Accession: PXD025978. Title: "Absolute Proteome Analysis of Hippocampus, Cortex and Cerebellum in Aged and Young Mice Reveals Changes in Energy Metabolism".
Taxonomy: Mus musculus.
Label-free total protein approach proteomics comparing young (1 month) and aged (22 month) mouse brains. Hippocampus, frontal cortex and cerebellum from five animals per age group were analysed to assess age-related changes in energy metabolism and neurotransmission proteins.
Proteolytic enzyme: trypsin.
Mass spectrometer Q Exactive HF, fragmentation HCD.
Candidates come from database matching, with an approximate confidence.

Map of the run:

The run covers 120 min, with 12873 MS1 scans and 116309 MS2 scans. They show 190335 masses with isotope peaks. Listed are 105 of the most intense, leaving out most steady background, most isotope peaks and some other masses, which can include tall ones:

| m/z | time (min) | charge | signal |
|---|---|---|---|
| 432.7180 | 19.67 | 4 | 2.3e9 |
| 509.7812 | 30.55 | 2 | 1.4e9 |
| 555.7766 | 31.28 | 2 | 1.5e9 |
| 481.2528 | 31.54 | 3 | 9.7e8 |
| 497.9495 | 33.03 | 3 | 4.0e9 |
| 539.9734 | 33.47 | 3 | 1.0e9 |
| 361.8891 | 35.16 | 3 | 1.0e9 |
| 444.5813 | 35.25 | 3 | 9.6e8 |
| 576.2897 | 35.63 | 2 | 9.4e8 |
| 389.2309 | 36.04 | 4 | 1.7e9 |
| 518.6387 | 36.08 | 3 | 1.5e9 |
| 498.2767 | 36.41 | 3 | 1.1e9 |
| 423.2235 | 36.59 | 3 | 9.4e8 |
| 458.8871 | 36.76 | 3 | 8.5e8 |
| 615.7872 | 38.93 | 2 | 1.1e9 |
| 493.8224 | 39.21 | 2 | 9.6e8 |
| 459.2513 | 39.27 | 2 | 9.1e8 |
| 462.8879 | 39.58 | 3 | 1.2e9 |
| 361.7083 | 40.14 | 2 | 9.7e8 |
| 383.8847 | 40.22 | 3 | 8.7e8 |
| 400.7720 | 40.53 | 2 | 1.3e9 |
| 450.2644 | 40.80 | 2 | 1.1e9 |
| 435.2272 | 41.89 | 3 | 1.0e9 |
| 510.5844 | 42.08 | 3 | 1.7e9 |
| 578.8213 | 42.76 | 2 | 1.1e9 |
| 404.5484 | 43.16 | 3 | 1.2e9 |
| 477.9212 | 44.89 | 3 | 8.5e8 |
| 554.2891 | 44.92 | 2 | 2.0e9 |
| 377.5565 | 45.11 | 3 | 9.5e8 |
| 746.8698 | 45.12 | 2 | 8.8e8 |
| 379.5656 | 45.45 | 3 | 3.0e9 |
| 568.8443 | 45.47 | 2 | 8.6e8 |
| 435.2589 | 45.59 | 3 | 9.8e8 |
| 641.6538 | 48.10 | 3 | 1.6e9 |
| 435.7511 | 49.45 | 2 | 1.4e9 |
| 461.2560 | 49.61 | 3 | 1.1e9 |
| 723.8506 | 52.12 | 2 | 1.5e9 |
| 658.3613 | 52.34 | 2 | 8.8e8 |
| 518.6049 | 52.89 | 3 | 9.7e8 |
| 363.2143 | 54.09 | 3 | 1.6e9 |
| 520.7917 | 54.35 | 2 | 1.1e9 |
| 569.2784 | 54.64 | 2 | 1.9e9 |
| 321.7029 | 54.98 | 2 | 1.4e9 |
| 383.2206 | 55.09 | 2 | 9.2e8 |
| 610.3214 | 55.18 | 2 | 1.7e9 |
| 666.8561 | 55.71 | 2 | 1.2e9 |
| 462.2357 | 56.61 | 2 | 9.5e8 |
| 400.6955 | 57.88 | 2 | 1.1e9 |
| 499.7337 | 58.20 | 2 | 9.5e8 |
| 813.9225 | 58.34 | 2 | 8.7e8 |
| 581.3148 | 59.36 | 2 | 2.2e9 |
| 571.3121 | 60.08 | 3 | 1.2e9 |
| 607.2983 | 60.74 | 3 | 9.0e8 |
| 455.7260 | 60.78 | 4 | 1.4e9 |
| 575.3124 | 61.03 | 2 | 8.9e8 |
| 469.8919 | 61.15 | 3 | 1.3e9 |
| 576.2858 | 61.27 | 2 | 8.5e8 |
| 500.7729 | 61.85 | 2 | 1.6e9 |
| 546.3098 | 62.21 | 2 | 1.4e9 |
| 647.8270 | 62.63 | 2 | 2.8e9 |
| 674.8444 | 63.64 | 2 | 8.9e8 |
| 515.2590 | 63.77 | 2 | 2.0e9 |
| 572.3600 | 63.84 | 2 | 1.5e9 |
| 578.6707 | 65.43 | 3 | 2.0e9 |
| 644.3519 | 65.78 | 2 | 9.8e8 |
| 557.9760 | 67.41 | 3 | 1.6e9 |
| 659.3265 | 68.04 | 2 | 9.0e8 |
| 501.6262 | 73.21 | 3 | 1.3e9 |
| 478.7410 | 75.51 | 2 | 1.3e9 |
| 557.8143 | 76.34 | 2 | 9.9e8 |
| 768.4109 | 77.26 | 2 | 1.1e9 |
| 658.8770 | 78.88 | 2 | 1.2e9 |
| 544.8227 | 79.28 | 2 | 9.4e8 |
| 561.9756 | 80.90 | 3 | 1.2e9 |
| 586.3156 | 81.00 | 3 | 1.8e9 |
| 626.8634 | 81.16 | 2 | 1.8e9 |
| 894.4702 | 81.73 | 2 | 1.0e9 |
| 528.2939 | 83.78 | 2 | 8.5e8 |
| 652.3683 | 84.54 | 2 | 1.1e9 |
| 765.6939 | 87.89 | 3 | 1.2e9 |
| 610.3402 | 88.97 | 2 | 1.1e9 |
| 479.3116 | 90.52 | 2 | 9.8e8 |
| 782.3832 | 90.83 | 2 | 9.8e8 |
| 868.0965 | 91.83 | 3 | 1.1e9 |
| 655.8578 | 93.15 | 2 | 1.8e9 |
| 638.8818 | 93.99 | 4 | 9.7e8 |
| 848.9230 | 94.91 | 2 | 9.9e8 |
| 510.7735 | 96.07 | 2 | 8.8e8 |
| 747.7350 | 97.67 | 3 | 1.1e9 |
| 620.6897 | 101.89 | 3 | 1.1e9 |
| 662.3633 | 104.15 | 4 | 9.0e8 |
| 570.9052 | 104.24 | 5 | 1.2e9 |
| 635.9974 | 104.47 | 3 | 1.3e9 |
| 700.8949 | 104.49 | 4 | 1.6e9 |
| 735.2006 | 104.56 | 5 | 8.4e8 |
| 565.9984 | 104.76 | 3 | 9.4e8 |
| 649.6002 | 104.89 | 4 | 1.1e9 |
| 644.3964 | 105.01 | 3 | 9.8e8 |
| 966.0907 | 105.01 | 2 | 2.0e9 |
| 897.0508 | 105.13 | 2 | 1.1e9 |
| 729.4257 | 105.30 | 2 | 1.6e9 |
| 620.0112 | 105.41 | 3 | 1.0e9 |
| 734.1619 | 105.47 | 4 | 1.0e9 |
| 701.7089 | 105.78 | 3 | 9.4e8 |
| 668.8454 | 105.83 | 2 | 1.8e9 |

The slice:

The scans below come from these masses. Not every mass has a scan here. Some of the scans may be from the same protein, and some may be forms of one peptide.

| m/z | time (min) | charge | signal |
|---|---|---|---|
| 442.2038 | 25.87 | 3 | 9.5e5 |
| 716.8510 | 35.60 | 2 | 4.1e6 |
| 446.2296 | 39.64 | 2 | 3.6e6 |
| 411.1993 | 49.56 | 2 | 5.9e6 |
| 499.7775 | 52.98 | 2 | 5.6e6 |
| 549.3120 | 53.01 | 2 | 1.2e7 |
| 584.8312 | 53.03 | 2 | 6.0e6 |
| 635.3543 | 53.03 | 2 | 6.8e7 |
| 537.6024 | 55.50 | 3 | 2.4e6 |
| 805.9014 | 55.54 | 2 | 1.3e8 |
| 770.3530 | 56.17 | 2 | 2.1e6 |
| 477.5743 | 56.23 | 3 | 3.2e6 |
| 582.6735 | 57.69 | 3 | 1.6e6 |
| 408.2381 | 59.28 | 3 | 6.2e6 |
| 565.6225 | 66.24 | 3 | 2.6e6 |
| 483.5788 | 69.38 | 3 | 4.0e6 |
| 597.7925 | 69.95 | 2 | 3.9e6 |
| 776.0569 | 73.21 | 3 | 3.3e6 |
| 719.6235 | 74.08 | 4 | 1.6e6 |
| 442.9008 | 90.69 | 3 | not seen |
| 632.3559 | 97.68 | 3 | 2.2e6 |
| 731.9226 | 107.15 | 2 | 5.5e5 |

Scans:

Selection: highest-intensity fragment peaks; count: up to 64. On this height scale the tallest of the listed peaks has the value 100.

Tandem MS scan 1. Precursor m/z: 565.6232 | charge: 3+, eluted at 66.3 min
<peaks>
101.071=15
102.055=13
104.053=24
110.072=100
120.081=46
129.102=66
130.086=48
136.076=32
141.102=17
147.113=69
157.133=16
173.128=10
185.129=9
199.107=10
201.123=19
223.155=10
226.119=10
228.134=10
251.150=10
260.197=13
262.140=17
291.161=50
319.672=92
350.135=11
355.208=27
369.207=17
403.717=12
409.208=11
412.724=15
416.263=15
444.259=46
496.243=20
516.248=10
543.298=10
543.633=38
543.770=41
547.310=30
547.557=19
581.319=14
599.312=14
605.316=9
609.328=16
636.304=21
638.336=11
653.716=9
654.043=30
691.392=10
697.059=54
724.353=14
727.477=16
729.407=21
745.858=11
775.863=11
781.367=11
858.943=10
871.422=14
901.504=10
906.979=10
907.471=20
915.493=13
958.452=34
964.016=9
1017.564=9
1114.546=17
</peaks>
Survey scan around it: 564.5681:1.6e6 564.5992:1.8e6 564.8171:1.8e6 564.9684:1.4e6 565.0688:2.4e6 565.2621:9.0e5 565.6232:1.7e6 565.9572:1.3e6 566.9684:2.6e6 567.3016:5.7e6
Assigned peaks: 147.11 is y1 +K, 262.14 is y2 +D, 409.21 is y3 +F, 496.24 is y4 +S, 609.33 is y5 +I, 724.35 is y6 +D, 871.42 is y7 +F, 958.45 is y8 +S, 1114.55 is y10 +GV, 444.26 is b4, 581.32 is b5 +H, 291.16 is b5++, 638.34 is b6 +G, 319.67 is b6++, 369.21 is b7++ +V, 412.72 is b8++ +S, 543.77 is b10++ +FD, 129.10 is y1-H2O, 130.09 is y1-NH3, 403.72 is b8-H2O++, 416.26 is a4, 173.13 is int IS-CO, 201.12 is int IS, 350.14 is int SFD, 110.07 is immonium H, 120.08 is immonium F
Candidate: RTSVHGVSFDISFDK - secure, 99%
Source protein: Calmodulin-regulated spectrin-associated protein 2 (Camsap2, Q8C1B1)

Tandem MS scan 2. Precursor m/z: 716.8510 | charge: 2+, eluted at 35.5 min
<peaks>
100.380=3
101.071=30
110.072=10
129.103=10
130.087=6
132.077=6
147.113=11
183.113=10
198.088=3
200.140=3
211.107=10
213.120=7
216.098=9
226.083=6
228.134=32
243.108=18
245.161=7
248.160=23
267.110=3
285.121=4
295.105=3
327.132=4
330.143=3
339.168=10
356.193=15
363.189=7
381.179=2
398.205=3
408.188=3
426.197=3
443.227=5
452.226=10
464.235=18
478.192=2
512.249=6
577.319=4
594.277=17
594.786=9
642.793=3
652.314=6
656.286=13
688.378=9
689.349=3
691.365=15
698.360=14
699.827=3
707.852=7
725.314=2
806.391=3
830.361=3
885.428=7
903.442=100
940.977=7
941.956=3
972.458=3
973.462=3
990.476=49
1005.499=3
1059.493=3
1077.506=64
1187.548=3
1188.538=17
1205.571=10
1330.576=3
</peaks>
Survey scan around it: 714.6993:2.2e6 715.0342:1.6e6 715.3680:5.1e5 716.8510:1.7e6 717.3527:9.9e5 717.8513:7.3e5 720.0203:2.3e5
Assigned peaks: 147.11 is y1 +K, 248.16 is y2 +T, 363.19 is y3 +D, 464.24 is y4 +T, 577.32 is y5 +L, 691.37 is y6 +N, 806.39 is y7 +D, 903.44 is y8 +P, 452.23 is y8++, 990.48 is y9 +S, 1077.51 is y10 +S, 1205.57 is y11 +Q, 228.13 is b2 +LN, 356.19 is b3 +Q, 443.23 is b4 +S, 129.10 is y1-H2O, 130.09 is y1-NH3, 885.43 is y8-H2O, 972.46 is y9-H2O, 1059.49 is y10-H2O, 1187.55 is y11-H2O, 1188.54 is y11-NH3, 594.28 is y11-H2O++, 211.11 is b2-NH3, 339.17 is b3-NH3, 426.20 is b4-NH3, 512.25 is b5-H2O, 725.31 is b7-NH3, 200.14 is a2, 707.85 is p-H2O++, 198.09 is int QS-H2O, 216.10 is int QS, 243.11 is int NQ, 327.13 is int PDN, 330.14 is int NQS, 656.29 is int PDNLTD, 101.07 is immonium Q, 973.46 is y9-H2O M+1
Candidate: LNQSSPDNLTDTK - secure, 99%
Source protein: Calmodulin-regulated spectrin-associated protein 2 (Camsap2, Q8C1B1)

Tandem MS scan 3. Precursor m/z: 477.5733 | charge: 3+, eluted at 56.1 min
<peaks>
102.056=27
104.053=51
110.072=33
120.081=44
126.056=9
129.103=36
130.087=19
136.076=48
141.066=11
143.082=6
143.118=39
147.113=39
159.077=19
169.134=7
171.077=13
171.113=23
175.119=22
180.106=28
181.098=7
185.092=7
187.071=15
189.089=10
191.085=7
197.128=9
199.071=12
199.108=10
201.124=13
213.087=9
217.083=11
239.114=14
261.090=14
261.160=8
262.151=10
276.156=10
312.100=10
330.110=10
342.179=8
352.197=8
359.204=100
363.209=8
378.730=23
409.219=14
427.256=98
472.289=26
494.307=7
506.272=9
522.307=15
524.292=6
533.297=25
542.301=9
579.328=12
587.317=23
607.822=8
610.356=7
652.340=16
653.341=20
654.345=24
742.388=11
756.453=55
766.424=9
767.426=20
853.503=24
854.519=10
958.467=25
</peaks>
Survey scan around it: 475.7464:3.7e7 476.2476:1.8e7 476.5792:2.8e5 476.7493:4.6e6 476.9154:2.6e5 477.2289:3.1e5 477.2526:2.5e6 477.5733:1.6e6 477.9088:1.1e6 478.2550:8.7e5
Assigned peaks: 147.11 is y1 +K, 756.45 is y6, 378.73 is y6++, 853.50 is y7 +P, 427.26 is y7++, 542.30 is y9++ +ET, 607.82 is y10++ +M, 217.08 is b2 +ES, 129.10 is y1-H2O, 130.09 is y1-NH3, 533.30 is y9-H2O++, 199.07 is b2-H2O, 330.11 is b3-H2O, 102.06 is a1, 189.09 is a2, 104.05 is immonium M
Candidate: ESMETPPGRWLK - probable, 90%
Source protein: Calmodulin-regulated spectrin-associated protein 2 (Camsap2, Q8C1B1)

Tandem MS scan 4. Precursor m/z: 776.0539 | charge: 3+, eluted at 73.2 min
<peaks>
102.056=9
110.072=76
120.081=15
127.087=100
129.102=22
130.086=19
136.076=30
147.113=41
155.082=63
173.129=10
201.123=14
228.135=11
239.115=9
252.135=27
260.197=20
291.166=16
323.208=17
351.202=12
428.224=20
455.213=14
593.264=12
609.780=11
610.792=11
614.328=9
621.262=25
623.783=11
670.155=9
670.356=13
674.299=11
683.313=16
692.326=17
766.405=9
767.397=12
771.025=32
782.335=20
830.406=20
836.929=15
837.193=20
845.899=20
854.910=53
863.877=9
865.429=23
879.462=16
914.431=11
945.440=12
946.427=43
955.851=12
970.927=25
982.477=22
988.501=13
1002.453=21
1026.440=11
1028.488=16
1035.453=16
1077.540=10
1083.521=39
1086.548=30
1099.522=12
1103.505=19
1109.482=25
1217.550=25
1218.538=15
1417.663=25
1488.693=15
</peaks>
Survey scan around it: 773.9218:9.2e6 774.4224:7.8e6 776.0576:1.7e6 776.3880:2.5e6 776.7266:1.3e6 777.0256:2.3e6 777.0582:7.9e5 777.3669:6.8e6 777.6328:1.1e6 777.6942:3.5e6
Assigned peaks: 147.11 is y1 +K, 291.17 is y3 +SG, 428.22 is y4 +H, 614.33 is y6 +SV, 830.41 is y8 +SE, 945.44 is y9 +D, 1002.45 is y10 +G, 1103.51 is y11 +T, 1217.55 is y12 +N, 1417.66 is y14 +SL, 1488.69 is y15 +A, 988.50 is y20++, 1086.55 is y22++ +PV, 155.08 is b2 +GP, 252.14 is b3 +P, 351.20 is b4 +V, 129.10 is y1-H2O, 130.09 is y1-NH3, 1077.54 is y22-H2O++, 127.09 is a2, 323.21 is a4, 173.13 is int SL-CO, 201.12 is int SL, 228.14 is int LN, 102.06 is immonium E, 110.07 is immonium H
Candidate: GPPVSSLSLASLNTGDSESVHSGK - secure, 99%
Source protein: Calmodulin-regulated spectrin-associated protein 2 (Camsap2, Q8C1B1)

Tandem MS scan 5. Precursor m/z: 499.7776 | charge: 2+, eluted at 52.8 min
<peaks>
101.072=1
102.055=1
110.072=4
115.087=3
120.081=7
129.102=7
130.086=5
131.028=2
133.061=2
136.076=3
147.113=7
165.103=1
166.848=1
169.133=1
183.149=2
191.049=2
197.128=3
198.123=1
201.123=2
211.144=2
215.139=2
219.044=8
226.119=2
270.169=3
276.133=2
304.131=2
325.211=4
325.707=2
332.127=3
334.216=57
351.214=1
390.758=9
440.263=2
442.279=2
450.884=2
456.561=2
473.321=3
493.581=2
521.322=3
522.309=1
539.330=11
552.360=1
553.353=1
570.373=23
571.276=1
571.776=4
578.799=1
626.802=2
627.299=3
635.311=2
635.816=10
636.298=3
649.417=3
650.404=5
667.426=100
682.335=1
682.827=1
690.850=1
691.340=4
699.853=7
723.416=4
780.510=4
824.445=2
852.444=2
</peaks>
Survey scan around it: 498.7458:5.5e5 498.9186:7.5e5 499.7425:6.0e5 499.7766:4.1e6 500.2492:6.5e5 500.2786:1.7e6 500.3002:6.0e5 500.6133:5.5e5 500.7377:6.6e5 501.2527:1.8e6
Assigned peaks: 147.11 is y1 +K, 473.32 is y4 +RGL, 570.37 is y5 +P, 667.43 is y6 +P, 334.22 is y6++, 780.51 is y7 +I, 390.76 is y7++, 219.04 is b2 +CD, 332.13 is b3 +I, 682.34 is b6 +PPR, 852.44 is b8 +GL, 129.10 is y1-H2O, 130.09 is y1-NH3, 650.40 is y6-NH3, 325.71 is y6-NH3++, 191.05 is a2, 304.13 is a3, 824.45 is a8, 183.15 is int IP-CO, 211.14 is int IP, 351.21 is int PPR, 521.32 is int PPRGL
Candidate: CDIPPRGLK - secure, 99%
Source protein: Tubulin beta-4B chain (Tubb4b, P68372) (or a close relative)

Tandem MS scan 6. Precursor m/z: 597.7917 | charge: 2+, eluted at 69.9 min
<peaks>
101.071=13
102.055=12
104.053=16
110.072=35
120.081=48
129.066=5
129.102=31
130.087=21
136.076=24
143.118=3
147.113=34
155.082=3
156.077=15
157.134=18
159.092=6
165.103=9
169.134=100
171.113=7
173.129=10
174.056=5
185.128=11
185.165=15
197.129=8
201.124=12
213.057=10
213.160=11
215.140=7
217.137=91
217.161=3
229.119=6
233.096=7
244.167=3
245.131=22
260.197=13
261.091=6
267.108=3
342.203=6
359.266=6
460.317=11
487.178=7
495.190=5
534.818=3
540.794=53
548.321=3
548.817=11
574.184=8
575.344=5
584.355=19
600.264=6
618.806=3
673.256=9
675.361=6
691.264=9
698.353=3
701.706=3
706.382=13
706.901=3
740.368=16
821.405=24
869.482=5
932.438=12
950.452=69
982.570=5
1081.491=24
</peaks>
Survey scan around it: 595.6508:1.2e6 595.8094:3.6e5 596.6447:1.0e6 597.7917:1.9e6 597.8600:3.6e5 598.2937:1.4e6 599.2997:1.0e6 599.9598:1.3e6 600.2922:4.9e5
Assigned peaks: 147.11 is y1 +K, 260.20 is y2 +I, 359.27 is y3 +V, 460.32 is y4 +T, 575.34 is y5 +D, 706.38 is y6 +M, 821.41 is y7 +D, 950.45 is y8 +E, 1081.49 is y9 +M, 245.13 is b2 +LM, 129.10 is y1-H2O, 130.09 is y1-NH3, 932.44 is y8-H2O, 217.14 is a2, 102.06 is immonium E, 104.05 is immonium M
Candidate: LMEDMDTVIK - secure, 99%
Source protein: Calmodulin-regulated spectrin-associated protein 2 (Camsap2, Q8C1B1)

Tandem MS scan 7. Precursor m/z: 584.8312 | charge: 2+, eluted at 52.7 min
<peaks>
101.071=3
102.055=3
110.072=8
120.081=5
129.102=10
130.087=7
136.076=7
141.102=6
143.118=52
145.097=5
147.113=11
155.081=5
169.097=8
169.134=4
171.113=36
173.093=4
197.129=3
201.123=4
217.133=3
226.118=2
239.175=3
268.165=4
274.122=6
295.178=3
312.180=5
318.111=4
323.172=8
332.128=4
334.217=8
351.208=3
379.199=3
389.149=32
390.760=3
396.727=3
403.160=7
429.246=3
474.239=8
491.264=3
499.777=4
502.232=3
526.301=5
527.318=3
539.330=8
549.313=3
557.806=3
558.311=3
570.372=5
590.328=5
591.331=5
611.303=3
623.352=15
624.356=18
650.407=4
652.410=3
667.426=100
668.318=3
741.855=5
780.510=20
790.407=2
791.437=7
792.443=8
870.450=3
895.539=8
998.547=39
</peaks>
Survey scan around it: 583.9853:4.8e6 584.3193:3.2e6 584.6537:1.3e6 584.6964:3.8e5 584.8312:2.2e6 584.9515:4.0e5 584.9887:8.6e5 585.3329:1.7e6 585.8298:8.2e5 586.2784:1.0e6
Against scan 5, this peptide measures about 170.11 Da heavier. Recurring here: that scan's y1, y5, y6, y6++, y7 and y7++. Moved by the same mass: scan 5's b2 to 389.15 (b4 here), b3 to 502.23 (b5 here).
Assigned peaks: 147.11 is y1 +K, 570.37 is y5, 667.43 is y6 +P, 334.22 is y6++, 780.51 is y7 +I, 390.76 is y7++, 895.54 is y8 +D, 998.55 is y9 +C, 499.78 is y9++, 549.31 is y10++ +V, 171.11 is b2 +AV, 274.12 is b3 +C, 389.15 is b4 +D, 502.23 is b5 +I, 129.10 is y1-H2O, 130.09 is y1-NH3, 491.26 is y9-NH3++, 143.12 is a2, 474.24 is a5, 318.11 is int VCD, 332.13 is int CDI
Candidate: AVCDIPPRGLK - secure, 99%
Source protein: Tubulin beta-4B chain (Tubb4b, P68372) (or a close relative)

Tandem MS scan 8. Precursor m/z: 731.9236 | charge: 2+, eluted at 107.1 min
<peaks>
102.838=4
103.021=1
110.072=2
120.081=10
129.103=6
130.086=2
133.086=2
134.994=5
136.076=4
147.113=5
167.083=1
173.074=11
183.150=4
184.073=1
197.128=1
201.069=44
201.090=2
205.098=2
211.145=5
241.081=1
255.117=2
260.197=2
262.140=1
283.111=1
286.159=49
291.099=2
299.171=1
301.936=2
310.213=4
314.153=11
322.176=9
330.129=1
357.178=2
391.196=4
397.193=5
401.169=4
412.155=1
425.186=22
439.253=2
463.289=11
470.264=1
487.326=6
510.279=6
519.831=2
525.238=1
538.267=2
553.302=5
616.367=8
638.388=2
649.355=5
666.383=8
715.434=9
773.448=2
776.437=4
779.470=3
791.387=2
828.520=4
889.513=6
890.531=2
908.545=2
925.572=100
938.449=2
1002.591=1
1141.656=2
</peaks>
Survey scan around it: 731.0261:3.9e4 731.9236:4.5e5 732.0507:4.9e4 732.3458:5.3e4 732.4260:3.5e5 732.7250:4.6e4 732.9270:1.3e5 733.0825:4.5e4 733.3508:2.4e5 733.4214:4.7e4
Assigned peaks: 147.11 is y1 +K, 260.20 is y2 +L, 487.33 is y4 +NL, 616.37 is y5 +E, 715.43 is y6 +V, 828.52 is y7 +L, 925.57 is y8 +P, 463.29 is y8++, 519.83 is y9++ +I, 1141.66 is y10 +C, 322.18 is b3 +(-17.03)-QLP, 425.19 is b4 +C, 538.27 is b5 +I, 129.10 is y1-H2O, 130.09 is y1-NH3, 908.55 is y8-NH3, 197.13 is a2, 397.19 is a4, 173.07 is int PC-CO, 183.15 is int LP-CO, 201.07 is int PC, 211.15 is int LP, 310.21 is int PLV, 314.15 is int LPC, 357.18 is int ENL, 439.25 is int PLVE, 470.26 is int ENLL, 553.30 is int PLVEN, 666.38 is int PLVENL
Candidate: (-17.03)-QLPCIPLVENLLK - secure, 99%
Source protein: Calmodulin-regulated spectrin-associated protein 2 (Camsap2, Q8C1B1)

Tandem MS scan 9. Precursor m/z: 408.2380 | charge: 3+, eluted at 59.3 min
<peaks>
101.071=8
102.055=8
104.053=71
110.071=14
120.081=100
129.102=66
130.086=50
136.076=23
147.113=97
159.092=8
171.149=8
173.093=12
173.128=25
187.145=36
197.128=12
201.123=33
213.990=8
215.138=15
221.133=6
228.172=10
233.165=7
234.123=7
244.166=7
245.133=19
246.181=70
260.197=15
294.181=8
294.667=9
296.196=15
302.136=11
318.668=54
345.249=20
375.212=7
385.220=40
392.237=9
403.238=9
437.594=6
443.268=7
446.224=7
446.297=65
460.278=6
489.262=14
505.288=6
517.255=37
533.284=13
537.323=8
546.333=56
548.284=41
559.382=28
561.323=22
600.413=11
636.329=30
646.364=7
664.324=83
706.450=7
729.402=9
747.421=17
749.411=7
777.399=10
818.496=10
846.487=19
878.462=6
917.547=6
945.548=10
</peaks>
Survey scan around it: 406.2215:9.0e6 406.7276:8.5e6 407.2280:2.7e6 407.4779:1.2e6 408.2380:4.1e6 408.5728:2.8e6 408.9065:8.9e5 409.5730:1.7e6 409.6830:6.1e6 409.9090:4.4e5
Assigned peaks: 147.11 is y1 +K, 246.18 is y2 +V, 345.25 is y3 +V, 173.13 is y3++, 446.30 is y4 +T, 559.38 is y5 +L, 706.45 is y6 +F, 546.33 is y10++, 517.26 is b5, 664.32 is b6 +F, 878.46 is b8 +LT, 489.26 is b9++ +V, 129.10 is y1-H2O, 130.09 is y1-NH3, 228.17 is y2-H2O, 215.14 is y4-NH3++, 537.32 is y10-H2O++, 636.33 is a6, 173.09 is int TA, 201.12 is int TV, 104.05 is immonium M, 120.08 is immonium F
Candidate: MGRTAFLTVVK - secure, 99%
Source protein: Calmodulin-regulated spectrin-associated protein 2 (Camsap2, Q8C1B1)

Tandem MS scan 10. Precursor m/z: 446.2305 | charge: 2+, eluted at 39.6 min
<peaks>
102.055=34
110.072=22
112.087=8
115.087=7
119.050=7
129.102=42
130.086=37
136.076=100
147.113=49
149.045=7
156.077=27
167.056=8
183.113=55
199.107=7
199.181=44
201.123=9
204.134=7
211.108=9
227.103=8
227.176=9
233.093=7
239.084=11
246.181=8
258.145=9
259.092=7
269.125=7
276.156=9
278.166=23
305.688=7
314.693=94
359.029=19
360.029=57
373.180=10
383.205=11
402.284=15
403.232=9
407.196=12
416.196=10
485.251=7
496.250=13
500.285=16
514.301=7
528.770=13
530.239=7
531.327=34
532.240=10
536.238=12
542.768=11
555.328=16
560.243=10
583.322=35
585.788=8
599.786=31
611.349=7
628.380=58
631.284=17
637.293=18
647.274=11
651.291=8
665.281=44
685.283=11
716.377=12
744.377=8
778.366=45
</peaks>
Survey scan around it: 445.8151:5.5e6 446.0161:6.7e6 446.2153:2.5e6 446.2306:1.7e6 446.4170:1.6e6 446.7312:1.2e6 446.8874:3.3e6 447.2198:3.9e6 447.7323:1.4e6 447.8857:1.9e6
Assigned peaks: 147.11 is y1 +K, 276.16 is y2 +E, 407.20 is y3 +M, 536.24 is y4 +E, 665.28 is y5 +E, 778.37 is y6 +L, 227.18 is b2 +IL, 129.10 is y1-H2O, 130.09 is y1-NH3, 258.15 is y2-H2O, 647.27 is y5-H2O, 199.18 is a2, 102.06 is immonium E
Candidate: ILEEMEK - secure, 98%
Source protein: Calmodulin-regulated spectrin-associated protein 2 (Camsap2, Q8C1B1) (or a close relative)

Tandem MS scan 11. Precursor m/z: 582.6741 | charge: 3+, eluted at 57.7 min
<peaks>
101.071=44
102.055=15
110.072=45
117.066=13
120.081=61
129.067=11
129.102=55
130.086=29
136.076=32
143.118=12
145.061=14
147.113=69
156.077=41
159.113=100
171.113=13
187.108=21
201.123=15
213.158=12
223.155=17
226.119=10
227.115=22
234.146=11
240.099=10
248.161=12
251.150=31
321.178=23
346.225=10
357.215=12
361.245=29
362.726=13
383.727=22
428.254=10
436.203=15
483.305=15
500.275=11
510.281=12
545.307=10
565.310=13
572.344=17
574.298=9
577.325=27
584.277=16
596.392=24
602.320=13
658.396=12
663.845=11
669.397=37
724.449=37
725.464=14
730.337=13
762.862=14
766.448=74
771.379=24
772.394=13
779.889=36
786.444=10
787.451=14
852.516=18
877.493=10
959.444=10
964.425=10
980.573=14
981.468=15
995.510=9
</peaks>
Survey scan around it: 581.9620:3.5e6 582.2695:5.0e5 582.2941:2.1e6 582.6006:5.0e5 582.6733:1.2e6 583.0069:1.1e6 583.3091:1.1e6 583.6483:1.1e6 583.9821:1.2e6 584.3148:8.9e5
Assigned peaks: 147.11 is y1 +K, 234.15 is y2 +S, 572.34 is y5 +PLQ, 669.40 is y6 +P, 766.45 is y7 +P, 383.73 is y7++, 483.31 is b4, 596.39 is b5 +L, 724.45 is b6 +Q, 362.73 is b6++, 852.52 is b7 +Q, 980.57 is b8 +Q, 129.10 is y1-H2O, 130.09 is y1-NH3, 877.49 is y8-NH3, 120.08 is b2-NH3++, 101.07 is immonium Q
Candidate: VRINLQQQPPPLQSK - secure, 99%
Source protein: TOX high mobility group box family member 4 (Tox4, Q8BU11)

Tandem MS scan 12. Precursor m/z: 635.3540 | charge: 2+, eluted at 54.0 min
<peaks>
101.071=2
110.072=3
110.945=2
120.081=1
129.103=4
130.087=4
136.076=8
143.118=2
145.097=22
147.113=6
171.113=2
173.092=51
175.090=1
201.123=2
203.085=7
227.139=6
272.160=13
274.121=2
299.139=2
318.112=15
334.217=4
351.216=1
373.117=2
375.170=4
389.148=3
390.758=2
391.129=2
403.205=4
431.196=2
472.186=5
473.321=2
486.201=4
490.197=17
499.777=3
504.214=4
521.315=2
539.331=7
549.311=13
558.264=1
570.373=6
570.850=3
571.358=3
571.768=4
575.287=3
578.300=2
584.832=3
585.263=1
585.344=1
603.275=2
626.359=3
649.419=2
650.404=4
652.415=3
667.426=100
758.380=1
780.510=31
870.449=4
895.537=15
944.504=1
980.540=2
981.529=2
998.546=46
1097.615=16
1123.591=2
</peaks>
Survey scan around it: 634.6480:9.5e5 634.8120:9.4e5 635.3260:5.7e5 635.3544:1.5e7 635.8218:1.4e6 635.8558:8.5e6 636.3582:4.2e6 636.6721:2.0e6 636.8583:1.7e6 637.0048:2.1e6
Against scan 7, this peptide measures about 101.05 Da heavier. The two peak together, so the shorter may have broken off the longer in the ion source. Shared peaks include scan 7's y6, y6++, y7, y7++, y8, y9, y9++ and y10++. Shifted by that mass: that scan's b2 to 272.16 (b3 here), b3 to 375.17 (b4 here), b4 to 490.20 (b5 here).
Assigned peaks: 147.11 is y1 +K, 473.32 is y4 +RGL, 570.37 is y5 +P, 667.43 is y6 +P, 334.22 is y6++, 780.51 is y7 +I, 390.76 is y7++, 895.54 is y8 +D, 998.55 is y9 +C, 499.78 is y9++, 1097.62 is y10 +V, 549.31 is y10++, 584.83 is y11++ +A, 173.09 is b2 +TA, 272.16 is b3 +V, 375.17 is b4 +C, 490.20 is b5 +D, 1123.59 is b11, 129.10 is y1-H2O, 130.09 is y1-NH3, 650.40 is y6-NH3, 980.54 is y9-H2O, 981.53 is y9-NH3, 472.19 is b5-H2O, 145.10 is a2, 143.12 is int AV-CO, 171.11 is int AV, 175.09 is int VC-CO, 203.09 is int VC, 274.12 is int AVC, 318.11 is int VCD, 351.22 is int PPR, 389.15 is int AVCD, 431.20 is int VCDI
Candidate: TAVCDIPPRGLK - secure, 99%
Source protein: Tubulin beta-4B chain (Tubb4b, P68372) (or a close relative)

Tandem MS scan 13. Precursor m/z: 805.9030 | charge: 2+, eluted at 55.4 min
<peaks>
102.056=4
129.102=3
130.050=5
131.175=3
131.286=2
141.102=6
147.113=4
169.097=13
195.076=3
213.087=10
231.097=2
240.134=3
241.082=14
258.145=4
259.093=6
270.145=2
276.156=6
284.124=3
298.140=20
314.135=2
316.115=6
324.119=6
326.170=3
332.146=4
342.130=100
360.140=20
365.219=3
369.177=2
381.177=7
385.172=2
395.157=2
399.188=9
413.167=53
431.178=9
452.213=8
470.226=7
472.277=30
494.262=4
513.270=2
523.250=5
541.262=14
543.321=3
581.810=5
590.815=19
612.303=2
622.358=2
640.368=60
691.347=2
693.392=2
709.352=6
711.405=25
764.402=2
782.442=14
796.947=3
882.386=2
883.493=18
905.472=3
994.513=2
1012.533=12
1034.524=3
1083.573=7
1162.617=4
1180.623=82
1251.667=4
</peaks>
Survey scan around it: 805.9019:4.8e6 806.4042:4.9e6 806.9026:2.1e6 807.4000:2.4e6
Assigned peaks: 147.11 is y1 +K, 276.16 is y2 +E, 472.28 is y4 +PV, 640.37 is y6 +PA, 711.41 is y7 +A, 782.44 is y8 +A, 883.49 is y9 +T, 1012.53 is y10 +E, 1083.57 is y11 +A, 1180.62 is y12 +P, 590.82 is y12++, 1251.67 is y13 +A, 130.05 is b1 +(+42.01)-S, 259.09 is b2 +E, 360.14 is b3 +T, 431.18 is b4 +A, 129.10 is y1-H2O, 258.15 is y2-H2O, 622.36 is y6-H2O, 693.39 is y7-H2O, 1162.62 is y12-H2O, 581.81 is y12-H2O++, 241.08 is b2-H2O, 342.13 is b3-H2O, 413.17 is b4-H2O, 882.39 is b9-H2O, 102.06 is a1, 231.10 is a2, 332.15 is a3, 141.10 is int AP-CO, 169.10 is int AP, 240.13 is int APA, 270.15 is int TAP, 298.14 is int PAE, 326.17 is int PVE, 365.22 is int PAPV, 369.18 is int APAE, 399.19 is int ETAP, 470.23 is int PAETA, 494.26 is int PAPVE, 541.26 is int PAETAA
Candidate: (+42.01)-SETAPAETAAPAPVEK - secure, 99%
Source protein: Histone H1.5 (H1-5, P43276)

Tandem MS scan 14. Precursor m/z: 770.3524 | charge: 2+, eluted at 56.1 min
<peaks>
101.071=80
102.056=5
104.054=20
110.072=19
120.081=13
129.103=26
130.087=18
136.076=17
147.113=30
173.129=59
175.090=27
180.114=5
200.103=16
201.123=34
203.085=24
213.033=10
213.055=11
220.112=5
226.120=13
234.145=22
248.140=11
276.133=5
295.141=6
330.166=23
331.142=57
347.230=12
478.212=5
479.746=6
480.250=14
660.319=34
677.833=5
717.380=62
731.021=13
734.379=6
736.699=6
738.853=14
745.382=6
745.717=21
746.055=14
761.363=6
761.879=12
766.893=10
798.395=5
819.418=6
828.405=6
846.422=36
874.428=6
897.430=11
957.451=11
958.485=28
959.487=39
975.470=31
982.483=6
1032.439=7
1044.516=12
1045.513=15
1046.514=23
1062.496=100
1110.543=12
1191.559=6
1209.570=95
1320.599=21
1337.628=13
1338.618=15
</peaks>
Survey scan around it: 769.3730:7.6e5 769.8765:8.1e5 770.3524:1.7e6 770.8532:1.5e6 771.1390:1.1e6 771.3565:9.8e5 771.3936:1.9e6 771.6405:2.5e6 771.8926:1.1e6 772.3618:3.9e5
Assigned peaks: 147.11 is y1 +K, 234.15 is y2 +S, 347.23 is y3 +L, 717.38 is y7, 846.42 is y8 +E, 975.47 is y9 +E, 1062.50 is y10 +S, 1209.57 is y11 +F, 1337.63 is y12 +Q, 203.09 is b2 +MA, 331.14 is b3 +Q, 478.21 is b4 +F, 129.10 is y1-H2O, 130.09 is y1-NH3, 828.41 is y8-H2O, 957.45 is y9-H2O, 1191.56 is y11-H2O, 1320.60 is y12-NH3, 175.09 is a2, 173.13 is int LS-CO, 200.10 is int AQ, 201.12 is int LS, 248.14 is int QF-CO, 276.13 is int QF, 330.17 is int SEL, 101.07 is immonium Q, 102.06 is immonium E, 104.05 is immonium M, 120.08 is immonium F
Candidate: MAQFSEEGPSELSK - secure, 99%
Source protein: Membrane-associated phosphatidylinositol transfer protein 2 (Pitpnm2, Q6ZPQ6)

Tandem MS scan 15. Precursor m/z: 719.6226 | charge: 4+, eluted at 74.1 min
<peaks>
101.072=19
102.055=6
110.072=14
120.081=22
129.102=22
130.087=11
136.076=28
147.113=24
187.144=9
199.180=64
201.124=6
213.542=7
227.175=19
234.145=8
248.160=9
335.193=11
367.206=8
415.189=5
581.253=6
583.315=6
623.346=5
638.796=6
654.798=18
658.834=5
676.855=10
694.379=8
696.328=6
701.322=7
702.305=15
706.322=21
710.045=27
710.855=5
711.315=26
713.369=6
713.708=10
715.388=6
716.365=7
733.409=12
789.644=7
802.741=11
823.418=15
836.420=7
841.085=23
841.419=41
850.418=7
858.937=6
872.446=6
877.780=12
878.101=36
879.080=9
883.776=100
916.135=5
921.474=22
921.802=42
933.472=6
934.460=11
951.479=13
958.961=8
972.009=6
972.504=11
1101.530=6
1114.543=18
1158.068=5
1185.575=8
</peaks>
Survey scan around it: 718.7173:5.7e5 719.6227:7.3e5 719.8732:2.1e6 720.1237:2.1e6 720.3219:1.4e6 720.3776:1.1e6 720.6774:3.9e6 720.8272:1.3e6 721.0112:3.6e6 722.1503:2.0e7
Assigned peaks: 147.11 is y1 +K, 248.16 is y2 +T, 335.19 is y3 +S, 733.41 is y7, 367.21 is y7++, 836.42 is y8 +C, 933.47 is y9 +P, 710.05 is y20+++, 802.74 is y22+++ +YD, 841.09 is y23+++ +D, 883.78 is y24+++ +Q, 227.18 is b2 +LL, 972.01 is b17++, 129.10 is y1-H2O, 130.09 is y1-NH3, 199.18 is a2, 201.12 is int LS, 101.07 is immonium Q, 102.06 is immonium E, 136.08 is immonium Y, 841.42 is y23+++ M+1, 972.50 is b17++ M+1
Candidate: LLQDYDLRASNPREALSPCPSTISTK - probable, 90%
Source protein: Calmodulin-regulated spectrin-associated protein 2 (Camsap2, Q8C1B1)

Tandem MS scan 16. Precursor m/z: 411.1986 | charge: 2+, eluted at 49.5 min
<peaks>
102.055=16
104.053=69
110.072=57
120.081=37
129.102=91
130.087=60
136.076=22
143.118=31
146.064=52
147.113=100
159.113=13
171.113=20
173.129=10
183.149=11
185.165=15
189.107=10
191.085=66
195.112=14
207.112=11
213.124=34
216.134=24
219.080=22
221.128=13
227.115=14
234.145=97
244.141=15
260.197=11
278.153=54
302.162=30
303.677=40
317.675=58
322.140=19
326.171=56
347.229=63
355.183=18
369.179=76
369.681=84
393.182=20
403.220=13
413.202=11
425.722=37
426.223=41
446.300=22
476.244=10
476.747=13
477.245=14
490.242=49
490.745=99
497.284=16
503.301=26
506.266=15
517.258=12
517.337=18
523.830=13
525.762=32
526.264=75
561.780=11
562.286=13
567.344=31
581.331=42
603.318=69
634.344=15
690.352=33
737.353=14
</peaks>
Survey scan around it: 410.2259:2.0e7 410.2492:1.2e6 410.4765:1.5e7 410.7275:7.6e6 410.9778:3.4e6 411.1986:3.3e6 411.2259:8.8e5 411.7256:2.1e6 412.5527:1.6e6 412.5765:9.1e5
Assigned peaks: 147.11 is y1 +K, 278.15 is y2 +M, 393.18 is y3 +D, 506.27 is y4 +L, 603.32 is y5 +P, 302.16 is y5++, 690.35 is y6 +S, 219.08 is b2 +MS, 129.10 is y1-H2O, 130.09 is y1-NH3, 191.09 is a2, 326.17 is int PLD, 413.20 is int SPLD, 104.05 is immonium M
Candidate: MSPLDMK - secure, 99%
Source protein: Trafficking protein particle complex subunit 1 (Trappc1, Q5NCF2)

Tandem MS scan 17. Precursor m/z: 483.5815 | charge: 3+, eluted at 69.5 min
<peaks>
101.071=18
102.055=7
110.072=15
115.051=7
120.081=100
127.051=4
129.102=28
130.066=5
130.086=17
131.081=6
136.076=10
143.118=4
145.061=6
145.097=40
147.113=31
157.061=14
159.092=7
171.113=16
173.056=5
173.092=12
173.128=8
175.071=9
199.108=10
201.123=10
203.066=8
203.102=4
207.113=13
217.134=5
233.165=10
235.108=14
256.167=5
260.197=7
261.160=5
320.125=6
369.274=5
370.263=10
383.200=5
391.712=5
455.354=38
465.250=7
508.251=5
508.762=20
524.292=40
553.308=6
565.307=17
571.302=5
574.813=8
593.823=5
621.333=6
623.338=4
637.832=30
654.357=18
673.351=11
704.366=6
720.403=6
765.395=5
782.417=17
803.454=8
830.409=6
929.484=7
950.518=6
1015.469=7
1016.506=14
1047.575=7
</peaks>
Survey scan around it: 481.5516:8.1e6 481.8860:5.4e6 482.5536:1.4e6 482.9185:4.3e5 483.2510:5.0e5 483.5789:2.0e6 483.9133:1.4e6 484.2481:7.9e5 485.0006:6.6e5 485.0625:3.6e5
Assigned peaks: 147.11 is y1 +K, 553.31 is y4 +SRY, 654.36 is y5 +T, 782.42 is y6 +Q, 391.71 is y6++, 929.48 is y7 +F, 465.25 is y7++, 508.76 is y8++ +S, 565.31 is y9++ +L, 173.06 is b2 +DG, 320.13 is b3 +F, 129.10 is y1-H2O, 130.09 is y1-NH3, 765.40 is y6-NH3, 383.20 is y6-NH3++, 145.06 is a2, 508.25 is int TSRY, 101.07 is immonium Q, 120.08 is immonium F, 136.08 is immonium Y
Candidate: DGFLSFQTSRYK - probable, 90%
Source protein: Trafficking protein particle complex subunit 1 (Trappc1, Q5NCF2)

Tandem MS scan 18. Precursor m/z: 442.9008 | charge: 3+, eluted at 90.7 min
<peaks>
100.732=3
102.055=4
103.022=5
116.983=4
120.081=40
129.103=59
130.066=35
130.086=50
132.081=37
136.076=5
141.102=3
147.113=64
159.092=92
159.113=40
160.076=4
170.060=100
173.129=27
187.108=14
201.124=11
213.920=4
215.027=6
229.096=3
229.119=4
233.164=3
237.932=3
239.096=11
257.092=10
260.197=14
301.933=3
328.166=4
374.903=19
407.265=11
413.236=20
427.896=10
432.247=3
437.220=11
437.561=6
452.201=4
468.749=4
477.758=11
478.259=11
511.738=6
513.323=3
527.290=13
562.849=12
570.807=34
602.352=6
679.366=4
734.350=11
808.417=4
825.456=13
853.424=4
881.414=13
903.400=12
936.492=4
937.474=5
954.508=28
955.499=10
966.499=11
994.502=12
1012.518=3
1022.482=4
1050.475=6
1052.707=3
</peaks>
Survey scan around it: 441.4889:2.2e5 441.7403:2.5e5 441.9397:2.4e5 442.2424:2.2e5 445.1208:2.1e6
Assigned peaks: 147.11 is y1 +K, 260.20 is y2 +L, 407.27 is y3 +F, 825.46 is y6 +FRD, 413.24 is y6++, 954.51 is y7 +E, 477.76 is y7++, 527.29 is y8++ +V, 570.81 is y9++ +S, 129.10 is y1-H2O, 130.09 is y1-NH3, 936.49 is y7-H2O, 937.47 is y7-NH3, 468.75 is y7-H2O++, 903.40 is b7-NH3, 452.20 is b7-NH3++, 1050.48 is b8-NH3, 437.22 is p-NH3+++, 159.11 is int SV-CO, 187.11 is int SV, 201.12 is int VE-CO, 229.12 is int VE, 102.06 is immonium E, 120.08 is immonium F, 159.09 is immonium W, 478.26 is y7++ M+1
Candidate: WSVEFRDFLK - secure, 99%
Source protein: Serine/threonine-protein kinase 10 (Stk10, O55098)

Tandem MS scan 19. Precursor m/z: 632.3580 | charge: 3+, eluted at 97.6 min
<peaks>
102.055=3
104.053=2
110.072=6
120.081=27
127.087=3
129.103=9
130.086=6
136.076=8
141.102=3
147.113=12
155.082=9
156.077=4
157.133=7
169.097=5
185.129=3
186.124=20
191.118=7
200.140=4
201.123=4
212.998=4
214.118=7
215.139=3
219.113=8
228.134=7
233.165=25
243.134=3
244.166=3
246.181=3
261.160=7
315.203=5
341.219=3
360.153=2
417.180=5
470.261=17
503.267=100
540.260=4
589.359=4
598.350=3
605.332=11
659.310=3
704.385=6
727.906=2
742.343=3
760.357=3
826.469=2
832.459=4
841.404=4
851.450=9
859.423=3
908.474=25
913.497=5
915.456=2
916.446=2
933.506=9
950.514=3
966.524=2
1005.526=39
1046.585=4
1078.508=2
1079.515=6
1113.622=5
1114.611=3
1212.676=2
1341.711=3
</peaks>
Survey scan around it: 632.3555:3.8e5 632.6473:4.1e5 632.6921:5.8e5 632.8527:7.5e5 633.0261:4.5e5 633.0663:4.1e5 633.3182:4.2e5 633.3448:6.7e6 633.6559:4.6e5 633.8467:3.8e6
Assigned peaks: 147.11 is y1 +K, 470.26 is y4 +PPE, 598.35 is y5 +K, 826.47 is y7 +DL, 913.50 is y8 +S, 1113.62 is y10 +SL, 1212.68 is y11 +V, 1341.71 is y12 +E, 727.91 is y13++ +I, 214.12 is b2 +NV, 129.10 is y1-H2O, 130.09 is y1-NH3, 832.46 is y15-H2O++, 851.45 is b8-H2O, 704.39 is b13-H2O++, 186.12 is a2, 341.22 is int NLI, 102.06 is immonium E
Candidate: NVNLIEVSLSDLKPPEK - secure, 99%
Source protein: Calmodulin-regulated spectrin-associated protein 2 (Camsap2, Q8C1B1)

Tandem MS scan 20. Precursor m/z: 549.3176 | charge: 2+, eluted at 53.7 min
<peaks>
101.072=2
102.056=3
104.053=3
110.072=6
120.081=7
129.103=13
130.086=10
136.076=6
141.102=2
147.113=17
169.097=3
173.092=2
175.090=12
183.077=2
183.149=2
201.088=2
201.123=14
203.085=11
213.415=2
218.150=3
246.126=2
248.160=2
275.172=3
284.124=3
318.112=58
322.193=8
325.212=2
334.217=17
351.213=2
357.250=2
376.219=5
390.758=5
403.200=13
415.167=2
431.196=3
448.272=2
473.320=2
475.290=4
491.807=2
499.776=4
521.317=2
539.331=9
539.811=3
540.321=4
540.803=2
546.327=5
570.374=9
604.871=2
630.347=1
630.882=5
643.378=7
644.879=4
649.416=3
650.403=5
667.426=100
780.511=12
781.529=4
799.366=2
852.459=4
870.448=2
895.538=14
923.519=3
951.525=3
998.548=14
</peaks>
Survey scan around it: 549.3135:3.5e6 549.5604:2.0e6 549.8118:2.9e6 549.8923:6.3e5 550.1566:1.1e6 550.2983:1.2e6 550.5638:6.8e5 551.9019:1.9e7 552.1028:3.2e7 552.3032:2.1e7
Relative to scan 7, the neutral mass is about 71.03 Da lighter. The two peak together, so the shorter may have broken off the longer in the ion source. The peaks in common include scan 7's y5, y6, y6++, y7, y7++, y8, y9 and y9++. Moved by the same mass: scan 7's b5 to 431.20 (b4 here).
Assigned peaks: 147.11 is y1 +K, 473.32 is y4 +RGL, 570.37 is y5 +P, 667.43 is y6 +P, 334.22 is y6++, 780.51 is y7 +I, 390.76 is y7++, 895.54 is y8 +D, 448.27 is y8++, 998.55 is y9 +C, 499.78 is y9++, 203.09 is b2 +VC, 318.11 is b3 +D, 431.20 is b4 +I, 129.10 is y1-H2O, 130.09 is y1-NH3, 650.40 is y6-NH3, 175.09 is a2, 403.20 is a4, 540.80 is p-NH3++, 351.21 is int PPR, 521.32 is int PPRGL
Candidate: VCDIPPRGLK - probable, 90%
Source protein: Tubulin beta-4B chain (Tubb4b, P68372) (or a close relative)

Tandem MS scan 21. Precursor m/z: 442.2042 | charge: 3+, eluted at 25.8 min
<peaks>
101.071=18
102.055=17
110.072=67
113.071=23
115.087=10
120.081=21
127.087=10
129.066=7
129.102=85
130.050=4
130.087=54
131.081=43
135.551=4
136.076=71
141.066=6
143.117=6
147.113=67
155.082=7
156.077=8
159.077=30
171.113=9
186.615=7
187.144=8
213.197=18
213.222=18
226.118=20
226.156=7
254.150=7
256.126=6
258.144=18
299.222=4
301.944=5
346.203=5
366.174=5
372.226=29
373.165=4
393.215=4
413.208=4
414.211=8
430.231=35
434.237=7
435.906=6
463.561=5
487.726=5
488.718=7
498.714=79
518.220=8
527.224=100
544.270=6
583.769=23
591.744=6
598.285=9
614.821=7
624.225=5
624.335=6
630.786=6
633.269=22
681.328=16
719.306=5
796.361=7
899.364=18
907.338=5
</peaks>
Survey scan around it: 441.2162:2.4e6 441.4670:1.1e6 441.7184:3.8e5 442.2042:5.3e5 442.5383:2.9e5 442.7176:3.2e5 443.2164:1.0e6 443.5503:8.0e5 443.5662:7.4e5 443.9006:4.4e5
Assigned peaks: 147.11 is y1 +K, 430.23 is y4 +PGE, 544.27 is y5 +N, 681.33 is y6 +H, 796.36 is y7 +D, 899.36 is y8 +C, 498.71 is y9++ +P, 527.22 is y10++ +G, 583.77 is y11++ +L, 159.08 is b2 +GT, 129.10 is y1-H2O, 130.09 is y1-NH3, 258.14 is y2-H2O, 413.21 is y4-NH3, 518.22 is y10-H2O++, 141.07 is b2-H2O, 254.15 is b3-H2O, 131.08 is a2, 127.09 is int GP-CO, 143.12 is int LG-CO, 155.08 is int GP, 171.11 is int LG, 102.06 is immonium E, 110.07 is immonium H
Candidate: GTLGPCDHNPGEK - secure, 99%
Source protein: Calmodulin-regulated spectrin-associated protein 2 (Camsap2, Q8C1B1)

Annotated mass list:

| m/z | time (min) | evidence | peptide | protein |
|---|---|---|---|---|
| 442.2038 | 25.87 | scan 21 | GTLGPCDHNPGEK | Camsap2 |
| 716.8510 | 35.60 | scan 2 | LNQSSPDNLTDTK | Camsap2 |
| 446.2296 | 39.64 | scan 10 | ILEEMEK | Camsap2 (or a close relative) |
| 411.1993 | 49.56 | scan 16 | MSPLDMK | Trappc1 |
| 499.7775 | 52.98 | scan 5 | CDIPPRGLK | Tubb4b (or a close relative) |
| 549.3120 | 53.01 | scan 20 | VCDIPPRGLK | Tubb4b (or a close relative) |
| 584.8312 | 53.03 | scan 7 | AVCDIPPRGLK | Tubb4b (or a close relative) |
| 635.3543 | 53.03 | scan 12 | TAVCDIPPRGLK | Tubb4b (or a close relative) |
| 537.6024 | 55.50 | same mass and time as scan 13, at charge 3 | (+42.01)-SETAPAETAAPAPVEK | H1-5 |
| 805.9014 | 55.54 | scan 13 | (+42.01)-SETAPAETAAPAPVEK | H1-5 |
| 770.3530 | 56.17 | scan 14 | MAQFSEEGPSELSK | Pitpnm2 |
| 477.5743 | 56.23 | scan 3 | ESMETPPGRWLK | Camsap2 |
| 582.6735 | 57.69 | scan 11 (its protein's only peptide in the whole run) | VRINLQQQPPPLQSK | Tox4 (rests on one peptide) |
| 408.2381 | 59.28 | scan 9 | MGRTAFLTVVK | Camsap2 |
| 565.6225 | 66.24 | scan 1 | RTSVHGVSFDISFDK | Camsap2 |
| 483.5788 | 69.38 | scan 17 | DGFLSFQTSRYK | Trappc1 |
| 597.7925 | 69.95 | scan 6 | LMEDMDTVIK | Camsap2 |
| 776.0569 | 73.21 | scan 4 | GPPVSSLSLASLNTGDSESVHSGK | Camsap2 |
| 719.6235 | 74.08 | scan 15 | LLQDYDLRASNPREALSPCPSTISTK | Camsap2 |
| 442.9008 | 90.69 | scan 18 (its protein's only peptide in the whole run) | WSVEFRDFLK | Stk10 (rests on one peptide) |
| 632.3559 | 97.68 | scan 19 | NVNLIEVSLSDLKPPEK | Camsap2 |
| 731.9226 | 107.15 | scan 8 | (-17.03)-QLPCIPLVENLLK | Camsap2 |

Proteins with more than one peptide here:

- Scans 1, 2, 3, 4, 6, 8, 9, 10, 15, 19 and 21: 11 peptides of Calmodulin-regulated spectrin-associated protein 2 (Camsap2, Q8C1B1). These scans cover residues 227-239, 407-421, 569-581, 631-656, 767-777, 824-835, 1031-1043, 1092-1108, 1216-1225, 1255-1278 and 1358-1364 of its 1461 residues. 1 of the peptides could also come from a close relative.
- Scans 5, 7, 12 and 20: 4 peptides of Tubulin beta-4B chain (Tubb4b, P68372). These scans cover residues 351-362 of its 445 residues. Each could also come from a close relative.
- Scans 16 and 17: 2 peptides of Trafficking protein particle complex subunit 1 (Trappc1, Q5NCF2). These scans cover residues 52-70 of its 145 residues.